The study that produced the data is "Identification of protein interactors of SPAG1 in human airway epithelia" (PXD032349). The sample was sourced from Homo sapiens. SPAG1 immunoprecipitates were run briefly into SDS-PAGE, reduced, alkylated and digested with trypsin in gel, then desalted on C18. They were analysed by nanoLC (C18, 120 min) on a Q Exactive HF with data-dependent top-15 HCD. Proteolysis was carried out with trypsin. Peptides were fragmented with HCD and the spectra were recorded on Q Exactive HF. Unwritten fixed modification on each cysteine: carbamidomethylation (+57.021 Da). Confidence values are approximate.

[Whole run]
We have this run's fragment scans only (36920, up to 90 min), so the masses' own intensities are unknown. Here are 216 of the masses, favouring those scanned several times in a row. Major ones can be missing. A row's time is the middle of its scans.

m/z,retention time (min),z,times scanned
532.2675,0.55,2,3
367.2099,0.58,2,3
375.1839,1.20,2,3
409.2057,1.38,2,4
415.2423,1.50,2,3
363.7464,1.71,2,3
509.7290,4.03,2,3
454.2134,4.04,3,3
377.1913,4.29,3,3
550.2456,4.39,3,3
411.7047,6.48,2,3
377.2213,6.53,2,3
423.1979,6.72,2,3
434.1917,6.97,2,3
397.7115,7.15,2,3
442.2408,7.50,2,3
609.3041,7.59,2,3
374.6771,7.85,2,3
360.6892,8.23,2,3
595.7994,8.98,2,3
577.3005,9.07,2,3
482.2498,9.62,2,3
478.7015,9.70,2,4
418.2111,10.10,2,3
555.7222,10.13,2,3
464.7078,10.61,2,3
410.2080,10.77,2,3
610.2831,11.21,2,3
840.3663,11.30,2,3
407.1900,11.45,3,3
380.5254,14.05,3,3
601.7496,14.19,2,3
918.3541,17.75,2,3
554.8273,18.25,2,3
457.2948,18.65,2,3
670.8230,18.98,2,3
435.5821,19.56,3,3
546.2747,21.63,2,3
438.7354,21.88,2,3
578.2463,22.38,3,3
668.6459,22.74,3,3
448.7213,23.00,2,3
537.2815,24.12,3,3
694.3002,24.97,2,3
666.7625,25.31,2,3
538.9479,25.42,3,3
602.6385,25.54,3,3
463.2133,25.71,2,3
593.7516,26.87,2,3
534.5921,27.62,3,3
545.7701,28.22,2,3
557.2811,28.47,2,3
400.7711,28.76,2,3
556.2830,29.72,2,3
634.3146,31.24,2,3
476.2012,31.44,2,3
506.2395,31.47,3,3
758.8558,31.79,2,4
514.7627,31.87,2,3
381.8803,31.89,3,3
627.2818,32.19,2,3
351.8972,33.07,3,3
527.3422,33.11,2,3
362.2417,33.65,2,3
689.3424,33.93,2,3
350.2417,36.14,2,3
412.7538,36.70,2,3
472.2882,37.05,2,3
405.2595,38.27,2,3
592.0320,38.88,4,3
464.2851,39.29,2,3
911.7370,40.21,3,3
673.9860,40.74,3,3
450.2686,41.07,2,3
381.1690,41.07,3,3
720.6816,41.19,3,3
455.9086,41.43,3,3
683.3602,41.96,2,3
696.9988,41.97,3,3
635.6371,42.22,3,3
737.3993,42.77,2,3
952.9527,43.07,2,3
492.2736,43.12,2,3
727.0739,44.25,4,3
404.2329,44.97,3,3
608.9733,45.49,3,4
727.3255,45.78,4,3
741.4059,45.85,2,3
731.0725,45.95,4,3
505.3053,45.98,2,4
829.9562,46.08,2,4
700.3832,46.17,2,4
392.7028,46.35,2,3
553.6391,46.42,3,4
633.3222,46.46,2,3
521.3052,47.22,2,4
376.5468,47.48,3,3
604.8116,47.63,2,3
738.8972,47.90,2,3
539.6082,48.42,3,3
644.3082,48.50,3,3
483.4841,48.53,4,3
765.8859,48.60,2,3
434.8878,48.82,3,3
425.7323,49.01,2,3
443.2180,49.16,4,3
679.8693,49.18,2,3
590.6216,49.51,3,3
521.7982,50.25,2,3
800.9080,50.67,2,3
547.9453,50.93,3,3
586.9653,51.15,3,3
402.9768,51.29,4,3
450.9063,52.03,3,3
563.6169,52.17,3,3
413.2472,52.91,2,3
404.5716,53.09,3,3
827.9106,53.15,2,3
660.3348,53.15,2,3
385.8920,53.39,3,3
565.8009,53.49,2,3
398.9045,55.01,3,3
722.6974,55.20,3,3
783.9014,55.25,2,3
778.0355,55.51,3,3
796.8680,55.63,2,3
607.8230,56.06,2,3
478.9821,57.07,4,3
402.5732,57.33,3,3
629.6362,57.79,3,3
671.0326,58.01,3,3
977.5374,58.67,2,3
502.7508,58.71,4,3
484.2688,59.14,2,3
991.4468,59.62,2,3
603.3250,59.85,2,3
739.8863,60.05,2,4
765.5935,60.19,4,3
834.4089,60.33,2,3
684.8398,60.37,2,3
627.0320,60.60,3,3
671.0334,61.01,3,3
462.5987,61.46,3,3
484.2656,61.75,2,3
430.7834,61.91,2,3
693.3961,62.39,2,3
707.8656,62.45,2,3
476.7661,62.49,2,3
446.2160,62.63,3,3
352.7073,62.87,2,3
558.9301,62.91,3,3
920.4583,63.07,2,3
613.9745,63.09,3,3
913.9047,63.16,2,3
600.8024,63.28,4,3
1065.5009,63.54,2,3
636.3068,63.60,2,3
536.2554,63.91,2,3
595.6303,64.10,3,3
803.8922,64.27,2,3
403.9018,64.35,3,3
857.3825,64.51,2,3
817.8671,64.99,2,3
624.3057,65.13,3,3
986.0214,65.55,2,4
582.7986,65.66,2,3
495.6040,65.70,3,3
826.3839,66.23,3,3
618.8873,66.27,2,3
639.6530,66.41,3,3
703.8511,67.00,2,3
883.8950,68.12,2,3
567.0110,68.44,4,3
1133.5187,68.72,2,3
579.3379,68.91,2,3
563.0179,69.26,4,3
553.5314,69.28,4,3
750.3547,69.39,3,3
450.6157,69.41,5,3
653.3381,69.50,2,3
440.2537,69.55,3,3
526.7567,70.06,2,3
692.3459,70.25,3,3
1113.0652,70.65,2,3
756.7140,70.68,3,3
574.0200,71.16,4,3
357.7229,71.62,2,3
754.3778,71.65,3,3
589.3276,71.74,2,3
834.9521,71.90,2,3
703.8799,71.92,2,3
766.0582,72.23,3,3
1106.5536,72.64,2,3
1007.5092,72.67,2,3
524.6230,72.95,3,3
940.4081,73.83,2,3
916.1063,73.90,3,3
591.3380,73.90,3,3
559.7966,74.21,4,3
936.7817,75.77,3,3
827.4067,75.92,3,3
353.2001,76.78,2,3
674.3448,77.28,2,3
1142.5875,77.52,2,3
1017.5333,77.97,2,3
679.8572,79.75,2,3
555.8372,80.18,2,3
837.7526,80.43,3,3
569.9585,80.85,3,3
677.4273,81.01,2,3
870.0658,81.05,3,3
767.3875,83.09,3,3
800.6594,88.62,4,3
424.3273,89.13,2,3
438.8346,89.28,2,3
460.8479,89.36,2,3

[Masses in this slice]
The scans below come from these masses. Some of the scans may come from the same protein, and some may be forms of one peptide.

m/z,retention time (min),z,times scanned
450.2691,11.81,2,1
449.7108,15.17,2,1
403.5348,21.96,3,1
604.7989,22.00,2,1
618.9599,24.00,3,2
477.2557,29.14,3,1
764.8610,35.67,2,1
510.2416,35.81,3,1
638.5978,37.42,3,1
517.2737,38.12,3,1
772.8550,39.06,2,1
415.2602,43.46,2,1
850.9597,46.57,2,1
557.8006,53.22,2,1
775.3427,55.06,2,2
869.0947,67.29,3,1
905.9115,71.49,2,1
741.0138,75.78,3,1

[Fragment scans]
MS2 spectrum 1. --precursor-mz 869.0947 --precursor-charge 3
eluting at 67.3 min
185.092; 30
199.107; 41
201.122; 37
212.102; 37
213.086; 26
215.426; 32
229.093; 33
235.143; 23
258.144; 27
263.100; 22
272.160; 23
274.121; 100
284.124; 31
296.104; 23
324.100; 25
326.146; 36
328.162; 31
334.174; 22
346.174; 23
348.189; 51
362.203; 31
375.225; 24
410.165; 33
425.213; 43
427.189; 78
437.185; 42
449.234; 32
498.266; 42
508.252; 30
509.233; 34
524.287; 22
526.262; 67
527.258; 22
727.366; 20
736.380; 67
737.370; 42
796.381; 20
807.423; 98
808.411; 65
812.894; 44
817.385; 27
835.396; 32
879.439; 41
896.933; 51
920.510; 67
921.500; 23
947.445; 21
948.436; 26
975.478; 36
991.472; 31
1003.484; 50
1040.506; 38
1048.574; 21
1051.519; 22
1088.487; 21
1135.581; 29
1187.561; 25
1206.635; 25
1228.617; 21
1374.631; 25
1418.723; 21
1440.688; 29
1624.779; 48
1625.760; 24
Fragment matches: 185.09 [internal-PS]; 199.11 [b(2)]; 201.12 [internal-SL]; 212.10 [internal-PN]; 229.09 [internal-NN]; 258.14 [y(2)-NH3]; 272.16 [internal-LAS]; 326.15 [internal-PNN]; 328.16 [internal-NNV]; 362.20 [y(3)]; 410.17 [b(4)-NH3]; 425.21 [internal-PNNV]; 427.19 [b(4)]; 449.23 [y(4)]; 498.27 [a(5)]; 508.25 [b(5)-H2O]; 509.23 [b(5)-NH3]; 526.26 [b(5)]; 736.38 [y(7)]; 796.38 [b(8)-NH3]; 807.42 [y(8)]; 812.89 [y(16)++]; 896.93 [y(18)++]; 920.51 [y(9)]; 947.45 [y(19)++]; 1040.51 [y(21)++]; 1048.57 [y(10)]; 1135.58 [y(11)]; 1206.64 [y(12)]; 1440.69 [y(14)]; 1624.78 [y(16)]
Peptide call: TPNNVVSTPAPSPDASQLASSLSSQK, carrying a sodium ion in place of a proton (+21.982 Da) at an undetermined site
P(correct): 90%
Close rivals: n/a

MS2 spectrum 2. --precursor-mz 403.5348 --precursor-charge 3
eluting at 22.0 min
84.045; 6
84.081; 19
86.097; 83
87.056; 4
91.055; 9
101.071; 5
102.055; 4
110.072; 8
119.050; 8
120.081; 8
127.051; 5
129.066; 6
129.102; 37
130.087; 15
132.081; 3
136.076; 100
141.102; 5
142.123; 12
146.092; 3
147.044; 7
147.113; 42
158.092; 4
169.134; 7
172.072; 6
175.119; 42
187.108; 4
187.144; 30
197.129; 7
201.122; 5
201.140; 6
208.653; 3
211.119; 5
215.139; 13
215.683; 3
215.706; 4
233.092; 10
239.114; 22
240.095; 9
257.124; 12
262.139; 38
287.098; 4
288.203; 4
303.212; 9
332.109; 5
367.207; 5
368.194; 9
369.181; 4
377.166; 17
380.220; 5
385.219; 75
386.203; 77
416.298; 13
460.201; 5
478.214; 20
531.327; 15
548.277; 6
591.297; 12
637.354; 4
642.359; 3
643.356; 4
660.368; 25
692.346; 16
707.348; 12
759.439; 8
Fragment matches: 84.05 [immonium E-H2O]; 84.08 [immonium K-NH3]; 86.10 [immonium L/I]; 87.06 [immonium N]; 102.06 [immonium E]; 136.08 [immonium Y]; 158.09 [y(1)-NH3]; 175.12 [y(1)]; 208.65 [y(3)++]; 287.10 [internal-NGD]; 303.21 [y(2)]; 380.22 [y(6)++]; 416.30 [y(3)]; 531.33 [y(4)]; 642.36 [y(5)-H2O]; 660.37 [y(5)]; 759.44 [y(6)]
Peptide call: YNGDVEDIKR
P(correct): 70%
Close rivals: QQYEEDLRK (prob. 25%)
Different peptides fit this precursor.

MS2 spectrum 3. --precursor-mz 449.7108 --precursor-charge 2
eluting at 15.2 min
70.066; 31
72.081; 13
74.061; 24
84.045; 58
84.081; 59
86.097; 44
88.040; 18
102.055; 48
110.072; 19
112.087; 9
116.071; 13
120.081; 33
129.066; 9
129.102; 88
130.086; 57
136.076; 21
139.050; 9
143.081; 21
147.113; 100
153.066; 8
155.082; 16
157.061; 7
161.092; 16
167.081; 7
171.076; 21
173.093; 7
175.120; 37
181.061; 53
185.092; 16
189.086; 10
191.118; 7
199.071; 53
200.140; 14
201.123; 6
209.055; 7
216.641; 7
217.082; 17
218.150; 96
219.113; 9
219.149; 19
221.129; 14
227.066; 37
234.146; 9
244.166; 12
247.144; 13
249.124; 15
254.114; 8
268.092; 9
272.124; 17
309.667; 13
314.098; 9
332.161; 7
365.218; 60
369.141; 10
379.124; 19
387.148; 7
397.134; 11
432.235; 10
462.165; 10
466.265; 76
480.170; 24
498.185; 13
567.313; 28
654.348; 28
Fragment matches: 74.06 [immonium T]; 84.05 [immonium E-H2O]; 84.08 [immonium K-NH3]; 88.04 [immonium D]; 102.06 [a(1)]; 120.08 [immonium F]; 129.10 [y(1)-H2O]; 130.09 [y(1)-NH3]; 147.11 [y(1)]; 200.14 [y(2)-H2O]; 201.12 [y(2)-NH3]; 217.08 [a(2)]; 218.15 [y(2)]; 227.07 [b(2)-H2O]; 314.10 [b(3)-H2O]; 365.22 [y(3)]; 466.27 [y(4)]; 567.31 [y(5)]; 654.35 [y(6)]
Peptide call: EDSTTFAK
P(correct): 99%
Close rivals: n/a

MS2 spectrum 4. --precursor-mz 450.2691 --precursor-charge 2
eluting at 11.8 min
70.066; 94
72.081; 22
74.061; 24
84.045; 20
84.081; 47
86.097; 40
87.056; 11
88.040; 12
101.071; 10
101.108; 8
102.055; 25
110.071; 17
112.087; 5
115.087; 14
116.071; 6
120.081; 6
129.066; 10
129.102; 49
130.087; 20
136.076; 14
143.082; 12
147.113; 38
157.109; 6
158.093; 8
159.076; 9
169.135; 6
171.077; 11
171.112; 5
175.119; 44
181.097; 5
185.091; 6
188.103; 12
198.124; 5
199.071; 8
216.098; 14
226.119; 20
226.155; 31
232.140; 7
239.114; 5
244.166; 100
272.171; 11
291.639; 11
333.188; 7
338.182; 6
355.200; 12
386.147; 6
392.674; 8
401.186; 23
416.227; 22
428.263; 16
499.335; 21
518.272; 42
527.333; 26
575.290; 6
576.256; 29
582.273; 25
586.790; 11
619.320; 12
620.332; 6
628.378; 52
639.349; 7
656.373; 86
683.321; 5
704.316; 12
Fragment matches: 70.07 [immonium P]; 72.08 [immonium V]; 84.05 [immonium E-H2O]; 84.08 [immonium K-NH3]; 86.10 [immonium L/I]; 101.11 [immonium K]; 102.06 [immonium E]; 112.09 [immonium R-NH3]; 129.10 [y(1)-H2O]; 130.09 [y(1)-NH3]; 147.11 [y(1)]; 226.16 [y(2)-H2O]; 244.17 [y(2)]; 355.20 [y(3)-H2O]; 428.26 [b(4)]; 499.34 [a(5)]; 527.33 [b(5)]; 628.38 [a(6)]; 639.35 [b(6)-NH3]; 656.37 [b(6)]
Peptide call: RISAVEPK
P(correct): 95%
Close rivals: n/a
Likely also present: VPQCPSGR [z=2] - 175.12 [y(1)]; 232.14 [y(2)]; 416.23 [y(4)]; 576.26 [y(5)]; 582.27 [b(5)]; 704.32 [y(6)]

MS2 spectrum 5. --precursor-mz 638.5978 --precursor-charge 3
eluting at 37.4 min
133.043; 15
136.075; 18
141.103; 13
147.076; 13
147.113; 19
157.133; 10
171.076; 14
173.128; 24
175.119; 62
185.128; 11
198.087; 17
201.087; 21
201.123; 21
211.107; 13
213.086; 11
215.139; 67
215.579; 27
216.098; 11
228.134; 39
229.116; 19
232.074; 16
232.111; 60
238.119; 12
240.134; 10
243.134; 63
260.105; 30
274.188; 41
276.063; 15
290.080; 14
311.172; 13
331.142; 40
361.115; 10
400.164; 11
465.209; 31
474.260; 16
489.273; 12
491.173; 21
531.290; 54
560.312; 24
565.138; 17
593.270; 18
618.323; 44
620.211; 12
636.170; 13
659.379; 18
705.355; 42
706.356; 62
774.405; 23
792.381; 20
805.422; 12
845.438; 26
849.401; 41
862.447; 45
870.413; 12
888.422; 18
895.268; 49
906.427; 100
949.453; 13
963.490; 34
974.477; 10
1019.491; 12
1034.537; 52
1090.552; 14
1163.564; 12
Fragment matches: 133.04 [a(1)]; 175.12 [y(1)]; 198.09 [internal-SGA-H2O]; 201.09 [internal-AE]; 201.12 [internal-DL-CO]; 216.10 [internal-SGA]; 228.13 [internal-LGG]; 229.12 [internal-DL]; 232.07 [internal-AC]; 232.11 [a(2)]; 260.11 [b(2)]; 274.19 [y(2)]; 276.06 [internal-CD]; 290.08 [internal-CE]; 331.14 [b(3)]; 361.12 [internal-ACE]; 474.26 [y(4)]; 491.17 [b(4)]; 531.29 [y(5)]; 565.14 [internal-CECD]; 618.32 [y(6)]; 620.21 [b(5)]; 705.36 [y(7)]; 792.38 [y(8)]; 849.40 [y(9)]; 888.42 [y(10)-H2O]; 895.27 [b(7)]; 906.43 [y(10)]
Peptide call: CVACECDLGGSSSGAEVR
P(correct): 99%
Close rivals: n/a
Likely also present: ETAEADVASLNR [z=2] - 489.27 [y(4)]; 560.31 [y(5)]; 659.38 [y(6)]; 774.41 [y(7)]

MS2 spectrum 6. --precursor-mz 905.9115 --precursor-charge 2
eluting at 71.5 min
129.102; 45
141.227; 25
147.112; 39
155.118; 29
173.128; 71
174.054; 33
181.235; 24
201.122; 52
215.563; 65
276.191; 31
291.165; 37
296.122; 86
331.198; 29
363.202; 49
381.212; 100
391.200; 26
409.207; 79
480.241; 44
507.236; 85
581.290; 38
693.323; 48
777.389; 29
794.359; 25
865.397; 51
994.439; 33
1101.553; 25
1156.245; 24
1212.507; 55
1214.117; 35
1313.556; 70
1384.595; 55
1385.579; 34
Fragment matches: 129.10 [y(1)-H2O]; 147.11 [y(1)]; 173.13 [internal-SL-CO]; 201.12 [internal-SL]; 291.17 [y(3)]; 296.12 [b(3)-H2O]; 409.21 [b(4)-H2O]; 480.24 [b(5)-H2O]; 507.24 [y(5)]; 581.29 [b(6)-H2O]; 693.32 [y(6)]; 794.36 [y(7)]; 865.40 [y(8)]; 994.44 [y(9)]; 1212.51 [y(10)]; 1313.56 [y(11)]; 1384.60 [y(12)]
Peptide call: EPSLATW[Dioxidation]EATWSEGSK
P(correct): 90%
Close rivals: n/a

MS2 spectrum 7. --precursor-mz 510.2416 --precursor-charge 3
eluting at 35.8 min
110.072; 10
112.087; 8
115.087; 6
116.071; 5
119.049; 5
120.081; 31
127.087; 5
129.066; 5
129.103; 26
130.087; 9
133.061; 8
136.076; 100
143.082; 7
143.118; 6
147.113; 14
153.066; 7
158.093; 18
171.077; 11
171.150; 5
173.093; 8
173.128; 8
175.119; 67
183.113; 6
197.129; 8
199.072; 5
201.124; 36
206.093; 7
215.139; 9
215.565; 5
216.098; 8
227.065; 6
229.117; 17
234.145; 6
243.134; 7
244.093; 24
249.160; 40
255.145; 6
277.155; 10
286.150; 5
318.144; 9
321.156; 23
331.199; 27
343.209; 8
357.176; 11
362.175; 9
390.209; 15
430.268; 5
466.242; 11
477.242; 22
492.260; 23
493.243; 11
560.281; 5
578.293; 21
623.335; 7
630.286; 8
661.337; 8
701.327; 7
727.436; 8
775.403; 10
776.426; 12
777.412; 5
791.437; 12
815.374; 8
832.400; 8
Fragment matches: 112.09 [immonium R-NH3]; 136.08 [immonium Y]; 158.09 [y(1)-NH3]; 175.12 [y(1)]; 249.16 [a(2)]; 277.16 [b(2)]; 286.15 [y(2)-NH3]; 357.18 [internal-LDQ]; 390.21 [y(3)]; 477.24 [y(4)]; 560.28 [y(5)-H2O]; 578.29 [y(5)]
Peptide call: YLDQIGNM[Oxidation]TSSQR
P(correct): 90%
Close rivals: n/a

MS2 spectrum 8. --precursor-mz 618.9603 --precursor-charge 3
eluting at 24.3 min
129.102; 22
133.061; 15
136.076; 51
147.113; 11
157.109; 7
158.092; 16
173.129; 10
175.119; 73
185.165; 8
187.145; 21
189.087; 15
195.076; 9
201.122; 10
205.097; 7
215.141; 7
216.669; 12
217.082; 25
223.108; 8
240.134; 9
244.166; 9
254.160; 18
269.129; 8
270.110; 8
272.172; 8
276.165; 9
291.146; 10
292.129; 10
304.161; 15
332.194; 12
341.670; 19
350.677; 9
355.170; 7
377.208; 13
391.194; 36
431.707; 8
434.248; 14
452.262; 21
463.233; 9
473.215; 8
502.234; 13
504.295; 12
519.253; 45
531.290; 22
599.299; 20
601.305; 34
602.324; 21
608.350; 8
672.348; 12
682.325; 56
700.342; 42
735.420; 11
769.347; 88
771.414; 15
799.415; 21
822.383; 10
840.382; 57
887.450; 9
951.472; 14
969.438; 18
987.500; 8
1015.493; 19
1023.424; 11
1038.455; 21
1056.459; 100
Fragment matches: 136.08 [immonium Y]; 157.11 [y(1)-H2O]; 158.09 [y(1)-NH3]; 173.13 [internal-TV-CO]; 175.12 [y(1)]; 189.09 [internal-SE-CO]; 201.12 [internal-TV]; 217.08 [internal-SE]; 254.16 [b(2)]; 291.15 [b(5)-H2O++]; 292.13 [internal-YQ]; 304.16 [y(2)]; 341.67 [b(6)-H2O++]; 350.68 [b(6)++]; 391.19 [y(3)]; 434.25 [b(4)-H2O]; 452.26 [b(4)]; 519.25 [y(4)]; 599.30 [b(5)]; 672.35 [a(6)]; 682.33 [y(5)]; 700.34 [b(6)]; 735.42 [b(7)-CH4SO]; 769.35 [y(6)]; 771.41 [a(7)]; 799.42 [b(7)]; 822.38 [y(7)-H2O]; 840.38 [y(7)]; 969.44 [y(8)]; 987.50 [a(9)]; 1015.49 [b(9)]; 1038.46 [y(9)-H2O]; 1056.46 [y(9)]
Peptide call: RPPTM[Oxidation]TVSEASYQSER
P(correct): 99%
Close rivals: n/a

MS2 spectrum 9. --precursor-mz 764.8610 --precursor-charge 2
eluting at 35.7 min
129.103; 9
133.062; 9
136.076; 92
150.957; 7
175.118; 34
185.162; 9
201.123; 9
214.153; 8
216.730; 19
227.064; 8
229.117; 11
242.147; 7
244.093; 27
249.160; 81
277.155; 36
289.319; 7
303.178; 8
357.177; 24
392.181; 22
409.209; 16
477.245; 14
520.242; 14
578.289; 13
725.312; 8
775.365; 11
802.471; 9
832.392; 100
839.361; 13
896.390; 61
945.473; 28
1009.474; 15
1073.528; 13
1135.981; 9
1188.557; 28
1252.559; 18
Same neutral mass as scan 7, in a different charge state and at about the same time. The peaks in common include scan 7's b(2), y(1), y(4) and y(5).
Fragment matches: 136.08 [immonium Y]; 175.12 [y(1)]; 201.12 [internal-LD-CO]; 229.12 [internal-LD]; 244.09 [internal-DQ]; 249.16 [a(2)]; 277.16 [b(2)]; 303.18 [y(2)]; 357.18 [internal-LDQ]; 392.18 [b(3)]; 477.25 [y(4)]; 520.24 [b(4)]; 578.29 [y(5)]; 775.37 [y(7)-CH4SO]; 832.39 [y(8)-CH4SO]; 839.36 [y(7)]; 896.39 [y(8)]; 945.47 [y(9)-CH4SO]; 1009.47 [y(9)]; 1073.53 [y(10)-CH4SO]; 1188.56 [y(11)-CH4SO]; 1252.56 [y(11)]
Peptide call: YLDQIGNM[Oxidation]TSSQR
P(correct): 90%
Close rivals: n/a

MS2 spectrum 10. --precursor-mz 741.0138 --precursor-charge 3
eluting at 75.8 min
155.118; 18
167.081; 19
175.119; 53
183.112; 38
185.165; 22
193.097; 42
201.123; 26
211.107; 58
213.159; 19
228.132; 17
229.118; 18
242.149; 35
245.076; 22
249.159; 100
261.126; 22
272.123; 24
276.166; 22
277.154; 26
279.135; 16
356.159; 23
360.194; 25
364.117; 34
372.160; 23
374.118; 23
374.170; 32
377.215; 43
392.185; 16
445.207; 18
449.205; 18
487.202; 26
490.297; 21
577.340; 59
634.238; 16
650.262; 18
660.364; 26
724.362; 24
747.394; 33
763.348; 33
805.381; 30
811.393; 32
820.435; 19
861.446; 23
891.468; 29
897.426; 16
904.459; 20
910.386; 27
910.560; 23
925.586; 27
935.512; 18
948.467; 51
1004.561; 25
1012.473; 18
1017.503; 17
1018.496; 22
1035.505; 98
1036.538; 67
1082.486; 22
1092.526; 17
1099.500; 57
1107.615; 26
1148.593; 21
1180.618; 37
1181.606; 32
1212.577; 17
Fragment matches: 175.12 [y(1)]; 249.16 [a(2)]; 276.17 [y(2)]; 277.15 [b(2)]; 360.19 [internal-LM[Oxidation]V]; 374.12 [internal-DEE]; 374.17 [b(3)-H2O]; 377.22 [y(3)]; 392.19 [b(3)]; 449.21 [internal-M[Oxidation]SLT]; 487.20 [internal-LDEE]; 490.30 [y(4)]; 650.26 [b(5)]; 660.36 [y(6)-CH4SO]; 724.36 [y(6)]; 747.39 [y(7)-CH4SO]; 763.35 [b(6)]; 811.39 [y(7)]; 861.45 [y(8)-CH4SO]; 910.39 [b(7)]; 948.47 [y(9)-CH4SO]; 1012.47 [y(9)]; 1035.51 [y(10)-CH4SO]; 1082.49 [y(10)-NH3]; 1099.50 [y(10)]; 1148.59 [y(11)-CH4SO]; 1212.58 [y(11)]
Peptide call: YLDEELM[Oxidation]VLSSNSM[Oxidation]SLTTR
P(correct): 99%
Close rivals: n/a

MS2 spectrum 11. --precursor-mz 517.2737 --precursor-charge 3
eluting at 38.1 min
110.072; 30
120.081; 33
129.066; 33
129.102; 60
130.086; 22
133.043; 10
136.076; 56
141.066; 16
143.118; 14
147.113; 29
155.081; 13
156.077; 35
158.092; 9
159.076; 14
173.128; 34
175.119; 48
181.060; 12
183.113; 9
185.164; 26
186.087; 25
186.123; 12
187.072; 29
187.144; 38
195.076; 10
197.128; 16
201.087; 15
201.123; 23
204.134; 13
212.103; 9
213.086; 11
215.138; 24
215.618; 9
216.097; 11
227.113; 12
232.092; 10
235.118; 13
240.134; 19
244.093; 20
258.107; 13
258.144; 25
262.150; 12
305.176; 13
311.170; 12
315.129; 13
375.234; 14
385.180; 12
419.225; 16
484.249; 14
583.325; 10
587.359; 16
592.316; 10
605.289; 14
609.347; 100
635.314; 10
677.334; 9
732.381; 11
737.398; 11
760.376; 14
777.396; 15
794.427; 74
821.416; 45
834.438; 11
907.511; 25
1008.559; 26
Fragment matches: 110.07 [immonium H]; 129.07 [b(2)]; 158.09 [a(3)]; 175.12 [y(1)]; 186.09 [b(3)]; 240.13 [internal-GVT-H2O]; 244.09 [internal-GGE]; 258.11 [internal-GEA]; 258.14 [internal-GVT]; 262.15 [y(2)]; 305.18 [y(5)++]; 315.13 [b(4)]; 375.23 [y(3)]; 592.32 [y(5)-NH3]; 609.35 [y(5)]; 737.40 [y(6)]; 777.40 [y(7)-NH3]; 794.43 [y(7)]; 907.51 [y(8)]; 1008.56 [y(9)]
Peptide call: AGGEAGVTLGQPHLSR
P(correct): 99%
Close rivals: n/a

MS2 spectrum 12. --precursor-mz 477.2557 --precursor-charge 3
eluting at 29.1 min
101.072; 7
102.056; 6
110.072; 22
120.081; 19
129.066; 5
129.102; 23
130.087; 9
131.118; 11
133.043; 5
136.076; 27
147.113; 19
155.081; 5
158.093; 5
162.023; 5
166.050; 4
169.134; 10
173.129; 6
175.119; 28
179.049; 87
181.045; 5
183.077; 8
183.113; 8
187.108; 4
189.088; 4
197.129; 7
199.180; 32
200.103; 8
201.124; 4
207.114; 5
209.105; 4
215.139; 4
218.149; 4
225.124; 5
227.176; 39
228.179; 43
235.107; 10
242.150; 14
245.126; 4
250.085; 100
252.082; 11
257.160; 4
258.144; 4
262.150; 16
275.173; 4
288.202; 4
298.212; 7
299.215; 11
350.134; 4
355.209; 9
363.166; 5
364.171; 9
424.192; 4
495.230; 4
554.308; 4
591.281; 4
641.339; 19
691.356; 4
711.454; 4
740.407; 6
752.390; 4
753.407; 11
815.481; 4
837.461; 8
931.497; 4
Fragment matches: 102.06 [immonium E]; 120.08 [immonium F]; 136.08 [immonium Y]; 158.09 [y(1)-NH3]; 175.12 [y(1)]; 288.20 [y(2)]; 837.46 [y(7)]
Peptide call: TGASFKYAVESIR via the M+1 peak
P(correct): 25%
Close rivals: n/a

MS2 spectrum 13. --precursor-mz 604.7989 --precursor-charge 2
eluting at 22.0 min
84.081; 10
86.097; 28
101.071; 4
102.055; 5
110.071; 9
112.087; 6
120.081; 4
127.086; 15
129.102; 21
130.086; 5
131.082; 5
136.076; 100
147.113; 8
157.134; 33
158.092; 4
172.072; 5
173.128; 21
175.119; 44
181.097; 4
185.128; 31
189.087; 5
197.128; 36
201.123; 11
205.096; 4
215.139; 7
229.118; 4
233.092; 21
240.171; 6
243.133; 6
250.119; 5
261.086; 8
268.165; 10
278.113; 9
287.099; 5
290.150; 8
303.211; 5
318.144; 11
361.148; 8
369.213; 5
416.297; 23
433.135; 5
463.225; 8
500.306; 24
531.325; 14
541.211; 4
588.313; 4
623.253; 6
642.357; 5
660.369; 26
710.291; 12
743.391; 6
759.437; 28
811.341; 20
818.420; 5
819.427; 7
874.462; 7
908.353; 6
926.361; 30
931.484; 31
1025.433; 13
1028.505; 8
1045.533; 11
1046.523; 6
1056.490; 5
Fragment matches: 84.08 [immonium K-NH3]; 86.10 [immonium L/I]; 102.06 [immonium E]; 112.09 [immonium R-NH3]; 136.08 [immonium Y]; 158.09 [y(1)-NH3]; 172.07 [internal-NG]; 175.12 [y(1)]; 201.12 [internal-VE-CO]; 229.12 [internal-VE]; 250.12 [a(2)]; 261.09 [b(2)-NH3]; 278.11 [b(2)]; 287.10 [internal-NGD]; 303.21 [y(2)]; 416.30 [y(3)]; 433.14 [b(4)-NH3]; 531.33 [y(4)]; 642.36 [y(5)-H2O]; 660.37 [y(5)]; 759.44 [y(6)]; 874.46 [y(7)]; 931.48 [y(8)]; 1028.51 [y(9)-NH3]; 1045.53 [y(9)]
Peptide call: YNGDVEDIKR
P(correct): 99%
Close rivals: n/a
Likely also present: ALVDTSCSSNR [z=2] - 185.13 [b(2)]; 463.23 [y(4)]; 623.25 [y(5)]; 710.29 [y(6)]; 811.34 [y(7)]; 926.36 [y(8)]; 1025.43 [y(9)]

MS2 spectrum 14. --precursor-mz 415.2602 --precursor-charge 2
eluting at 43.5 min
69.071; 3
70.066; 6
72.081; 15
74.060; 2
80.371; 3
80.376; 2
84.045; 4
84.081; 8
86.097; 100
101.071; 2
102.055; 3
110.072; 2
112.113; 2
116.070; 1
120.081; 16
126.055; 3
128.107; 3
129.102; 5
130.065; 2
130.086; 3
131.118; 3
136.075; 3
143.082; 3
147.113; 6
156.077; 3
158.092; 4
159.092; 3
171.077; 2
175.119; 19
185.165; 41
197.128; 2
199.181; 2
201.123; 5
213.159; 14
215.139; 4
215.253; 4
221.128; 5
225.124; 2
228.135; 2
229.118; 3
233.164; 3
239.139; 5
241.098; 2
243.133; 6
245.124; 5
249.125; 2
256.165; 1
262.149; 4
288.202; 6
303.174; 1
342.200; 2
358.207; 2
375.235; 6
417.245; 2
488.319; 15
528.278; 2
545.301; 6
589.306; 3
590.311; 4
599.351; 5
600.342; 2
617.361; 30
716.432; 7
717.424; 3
Fragment matches: 72.08 [immonium V]; 84.05 [immonium E-H2O]; 86.10 [immonium L/I]; 102.06 [immonium E]; 158.09 [y(1)-NH3]; 175.12 [y(1)]; 185.17 [a(2)]; 201.12 [internal-IS]; 213.16 [b(2)]; 215.14 [internal-EL-CO]; 225.12 [internal-EL-H2O]; 229.12 [internal-VE]; 243.13 [internal-EL]; 245.12 [y(2)-NH3]; 262.15 [y(2)]; 342.20 [b(3)]; 358.21 [y(3)-NH3]; 375.24 [y(3)]; 488.32 [y(4)]; 599.35 [y(5)-H2O]; 617.36 [y(5)]; 716.43 [y(6)]
Peptide call: IVELISR
P(correct): 98%
Close rivals: n/a

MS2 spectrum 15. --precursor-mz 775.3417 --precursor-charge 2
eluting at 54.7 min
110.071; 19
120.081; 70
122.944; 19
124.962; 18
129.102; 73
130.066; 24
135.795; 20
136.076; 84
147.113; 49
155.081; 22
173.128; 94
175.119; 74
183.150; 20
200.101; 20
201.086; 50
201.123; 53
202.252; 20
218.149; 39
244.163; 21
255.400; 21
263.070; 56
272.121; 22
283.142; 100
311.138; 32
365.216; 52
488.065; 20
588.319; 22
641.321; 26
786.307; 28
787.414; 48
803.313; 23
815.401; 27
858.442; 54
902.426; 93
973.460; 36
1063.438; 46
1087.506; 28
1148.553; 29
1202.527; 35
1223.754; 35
Fragment matches: 120.08 [immonium F]; 129.10 [y(1)-H2O]; 147.11 [y(1)]; 173.13 [a(2)]; 201.12 [b(2)]; 218.15 [y(2)]; 365.22 [y(3)]; 641.32 [y(5)]; 815.40 [y(7)]; 902.43 [y(8)]; 973.46 [y(9)]; 1087.51 [y(10)]; 1202.53 [y(11)]
Peptide call: SLM[Oxidation]DNASSSFEFAK
P(correct): 90%
Close rivals: n/a

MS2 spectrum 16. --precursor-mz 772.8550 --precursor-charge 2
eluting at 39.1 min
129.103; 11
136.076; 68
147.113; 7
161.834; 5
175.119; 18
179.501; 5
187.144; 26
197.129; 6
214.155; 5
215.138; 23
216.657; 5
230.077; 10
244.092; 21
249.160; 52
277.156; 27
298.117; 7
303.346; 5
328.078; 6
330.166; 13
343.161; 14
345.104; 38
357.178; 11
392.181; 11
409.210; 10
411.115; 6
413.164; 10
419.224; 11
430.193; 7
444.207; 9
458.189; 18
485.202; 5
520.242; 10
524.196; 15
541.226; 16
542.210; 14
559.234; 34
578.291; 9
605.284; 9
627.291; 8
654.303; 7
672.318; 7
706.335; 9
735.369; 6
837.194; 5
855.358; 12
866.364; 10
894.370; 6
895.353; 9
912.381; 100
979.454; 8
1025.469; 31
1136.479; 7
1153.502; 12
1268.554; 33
Against scan 9, the neutral mass is about 15.99 Da heavier. Recurring here: that scan's b(2), b(3), b(4), y(1) and y(5). Moved by the same mass: that scan's y(7) to 855.36, y(8) to 912.38, y(9) to 1025.47, y(11) to 1268.55.
Fragment matches: 136.08 [immonium Y]; 175.12 [y(1)]; 244.09 [internal-DQ]; 249.16 [a(2)]; 277.16 [b(2)]; 357.18 [internal-LDQ]; 392.18 [b(3)]; 520.24 [b(4)]; 578.29 [y(5)]; 855.36 [y(7)]; 894.37 [y(8)-H2O]; 895.35 [y(8)-NH3]; 912.38 [y(8)]; 1025.47 [y(9)]; 1268.55 [y(11)]
Peptide call: YLDQIGNM[Dioxidation]TSSQR
P(correct): 90%
Close rivals: n/a

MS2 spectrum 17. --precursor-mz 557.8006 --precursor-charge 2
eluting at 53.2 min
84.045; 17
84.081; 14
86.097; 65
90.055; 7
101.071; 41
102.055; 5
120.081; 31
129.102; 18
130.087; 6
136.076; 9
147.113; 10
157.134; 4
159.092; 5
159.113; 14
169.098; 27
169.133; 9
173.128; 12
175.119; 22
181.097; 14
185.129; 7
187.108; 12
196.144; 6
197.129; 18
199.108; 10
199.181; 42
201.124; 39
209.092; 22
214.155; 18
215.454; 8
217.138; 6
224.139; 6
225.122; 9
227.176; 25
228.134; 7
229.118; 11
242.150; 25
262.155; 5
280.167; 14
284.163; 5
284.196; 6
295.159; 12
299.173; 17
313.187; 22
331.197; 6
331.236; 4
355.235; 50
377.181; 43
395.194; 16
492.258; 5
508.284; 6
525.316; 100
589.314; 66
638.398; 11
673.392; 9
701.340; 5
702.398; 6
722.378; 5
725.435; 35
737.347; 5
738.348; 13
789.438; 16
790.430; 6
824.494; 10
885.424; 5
Fragment matches: 84.05 [immonium E-H2O]; 86.10 [immonium L/I]; 102.06 [a(1)]; 175.12 [y(1)]; 199.11 [a(2)]; 209.09 [b(2)-H2O]; 284.16 [internal-PVS]; 295.16 [y(5)++]; 395.19 [b(4)-H2O]; 492.26 [y(4)]; 508.28 [b(5)-H2O]; 525.32 [y(5)-CH4SO]; 589.31 [y(5)]; 638.40 [y(6)-CH4SO]; 702.40 [y(6)]; 725.44 [y(7)-CH4SO]; 789.44 [y(7)]
Peptide call: EPVSLPGIM[Oxidation]R
P(correct): 99%
Close rivals: n/a

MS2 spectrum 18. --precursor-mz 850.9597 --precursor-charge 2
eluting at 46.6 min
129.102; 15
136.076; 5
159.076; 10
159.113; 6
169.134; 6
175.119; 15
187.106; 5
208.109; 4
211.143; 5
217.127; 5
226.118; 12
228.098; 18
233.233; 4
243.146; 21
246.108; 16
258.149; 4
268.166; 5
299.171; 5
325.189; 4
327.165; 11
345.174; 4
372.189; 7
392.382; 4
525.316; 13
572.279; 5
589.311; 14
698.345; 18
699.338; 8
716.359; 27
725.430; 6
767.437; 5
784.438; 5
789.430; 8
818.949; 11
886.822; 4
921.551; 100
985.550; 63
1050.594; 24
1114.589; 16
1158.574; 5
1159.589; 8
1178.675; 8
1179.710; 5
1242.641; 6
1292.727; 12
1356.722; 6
Against scan 17, this peptide measures about 586.32 Da heavier. The peaks in common include scan 17's y(1), y(5) and y(7).
Fragment matches: 159.08 [b(2)]; 159.11 [internal-SV-CO]; 175.12 [y(1)]; 187.11 [internal-SV]; 211.14 [internal-LP]; 228.10 [b(3)-H2O]; 243.15 [internal-NK]; 246.11 [b(3)]; 268.17 [internal-LPG]; 327.17 [b(4)-H2O]; 345.17 [b(4)]; 372.19 [internal-NKE]; 525.32 [y(5)-CH4SO]; 572.28 [y(5)-NH3]; 589.31 [y(5)]; 698.35 [b(7)-H2O]; 699.34 [b(7)-NH3]; 716.36 [b(7)]; 725.43 [y(7)-CH4SO]; 789.43 [y(7)]; 818.95 [p-CH4SO++]; 921.55 [y(9)-CH4SO]; 985.55 [y(9)]; 1050.59 [y(10)-CH4SO]; 1114.59 [y(10)]; 1292.73 [y(12)-CH4SO]; 1356.72 [y(12)]
Peptide call: SASVNKEPVSLPGIM[Oxidation]R
P(correct): 90%
Close rivals: n/a

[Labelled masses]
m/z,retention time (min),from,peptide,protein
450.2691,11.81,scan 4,RISAVEPK,LMO7
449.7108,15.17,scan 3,EDSTTFAK,LMO7
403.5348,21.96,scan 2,YNGDVEDIKR (uncertain),"LMO7, if the peptide is right"
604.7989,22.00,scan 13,YNGDVEDIKR,LMO7
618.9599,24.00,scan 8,RPPTM[Oxidation]TVSEASYQSER,LMO7
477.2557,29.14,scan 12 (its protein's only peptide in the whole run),TGASFKYAVESIR via the M+1 peak (only a guess),"GFM2, if the peptide is right (rests on one peptide)"
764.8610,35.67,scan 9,YLDQIGNM[Oxidation]TSSQR,LMO7
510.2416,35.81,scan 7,YLDQIGNM[Oxidation]TSSQR,LMO7
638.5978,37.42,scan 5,CVACECDLGGSSSGAEVR,LMO7
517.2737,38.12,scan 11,AGGEAGVTLGQPHLSR,EIF2S3 (or a close relative)
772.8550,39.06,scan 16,YLDQIGNM[Dioxidation]TSSQR,LMO7
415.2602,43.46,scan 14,IVELISR,TOM1L2 (or a close relative)
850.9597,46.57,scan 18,SASVNKEPVSLPGIM[Oxidation]R,LMO7
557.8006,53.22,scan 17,EPVSLPGIM[Oxidation]R,LMO7
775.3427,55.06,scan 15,SLM[Oxidation]DNASSSFEFAK,IFT56
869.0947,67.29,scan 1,TPNNVVSTPAPSPDASQLASSLSSQK with a sodium ion in place of a proton (+21.982 Da) (unlocalised),LMO7
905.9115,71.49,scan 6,EPSLATW[Dioxidation]EATWSEGSK,LMO7
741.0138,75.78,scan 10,YLDEELM[Oxidation]VLSSNSM[Oxidation]SLTTR,LMO7

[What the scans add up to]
- Scans 1, 3, 4, 5, 6, 7, 8, 9, 10, 13, 16, 17 and 18: 11 peptides of LIM domain only protein 7 (LMO7, Q8WWI1). These scans cover residues 298-305, 815-830, 845-852, 939-974, 1274-1308, 1440-1452, 1491-1506 and 1643-1660 of its 1683 residues. Scan 2 may belong here too.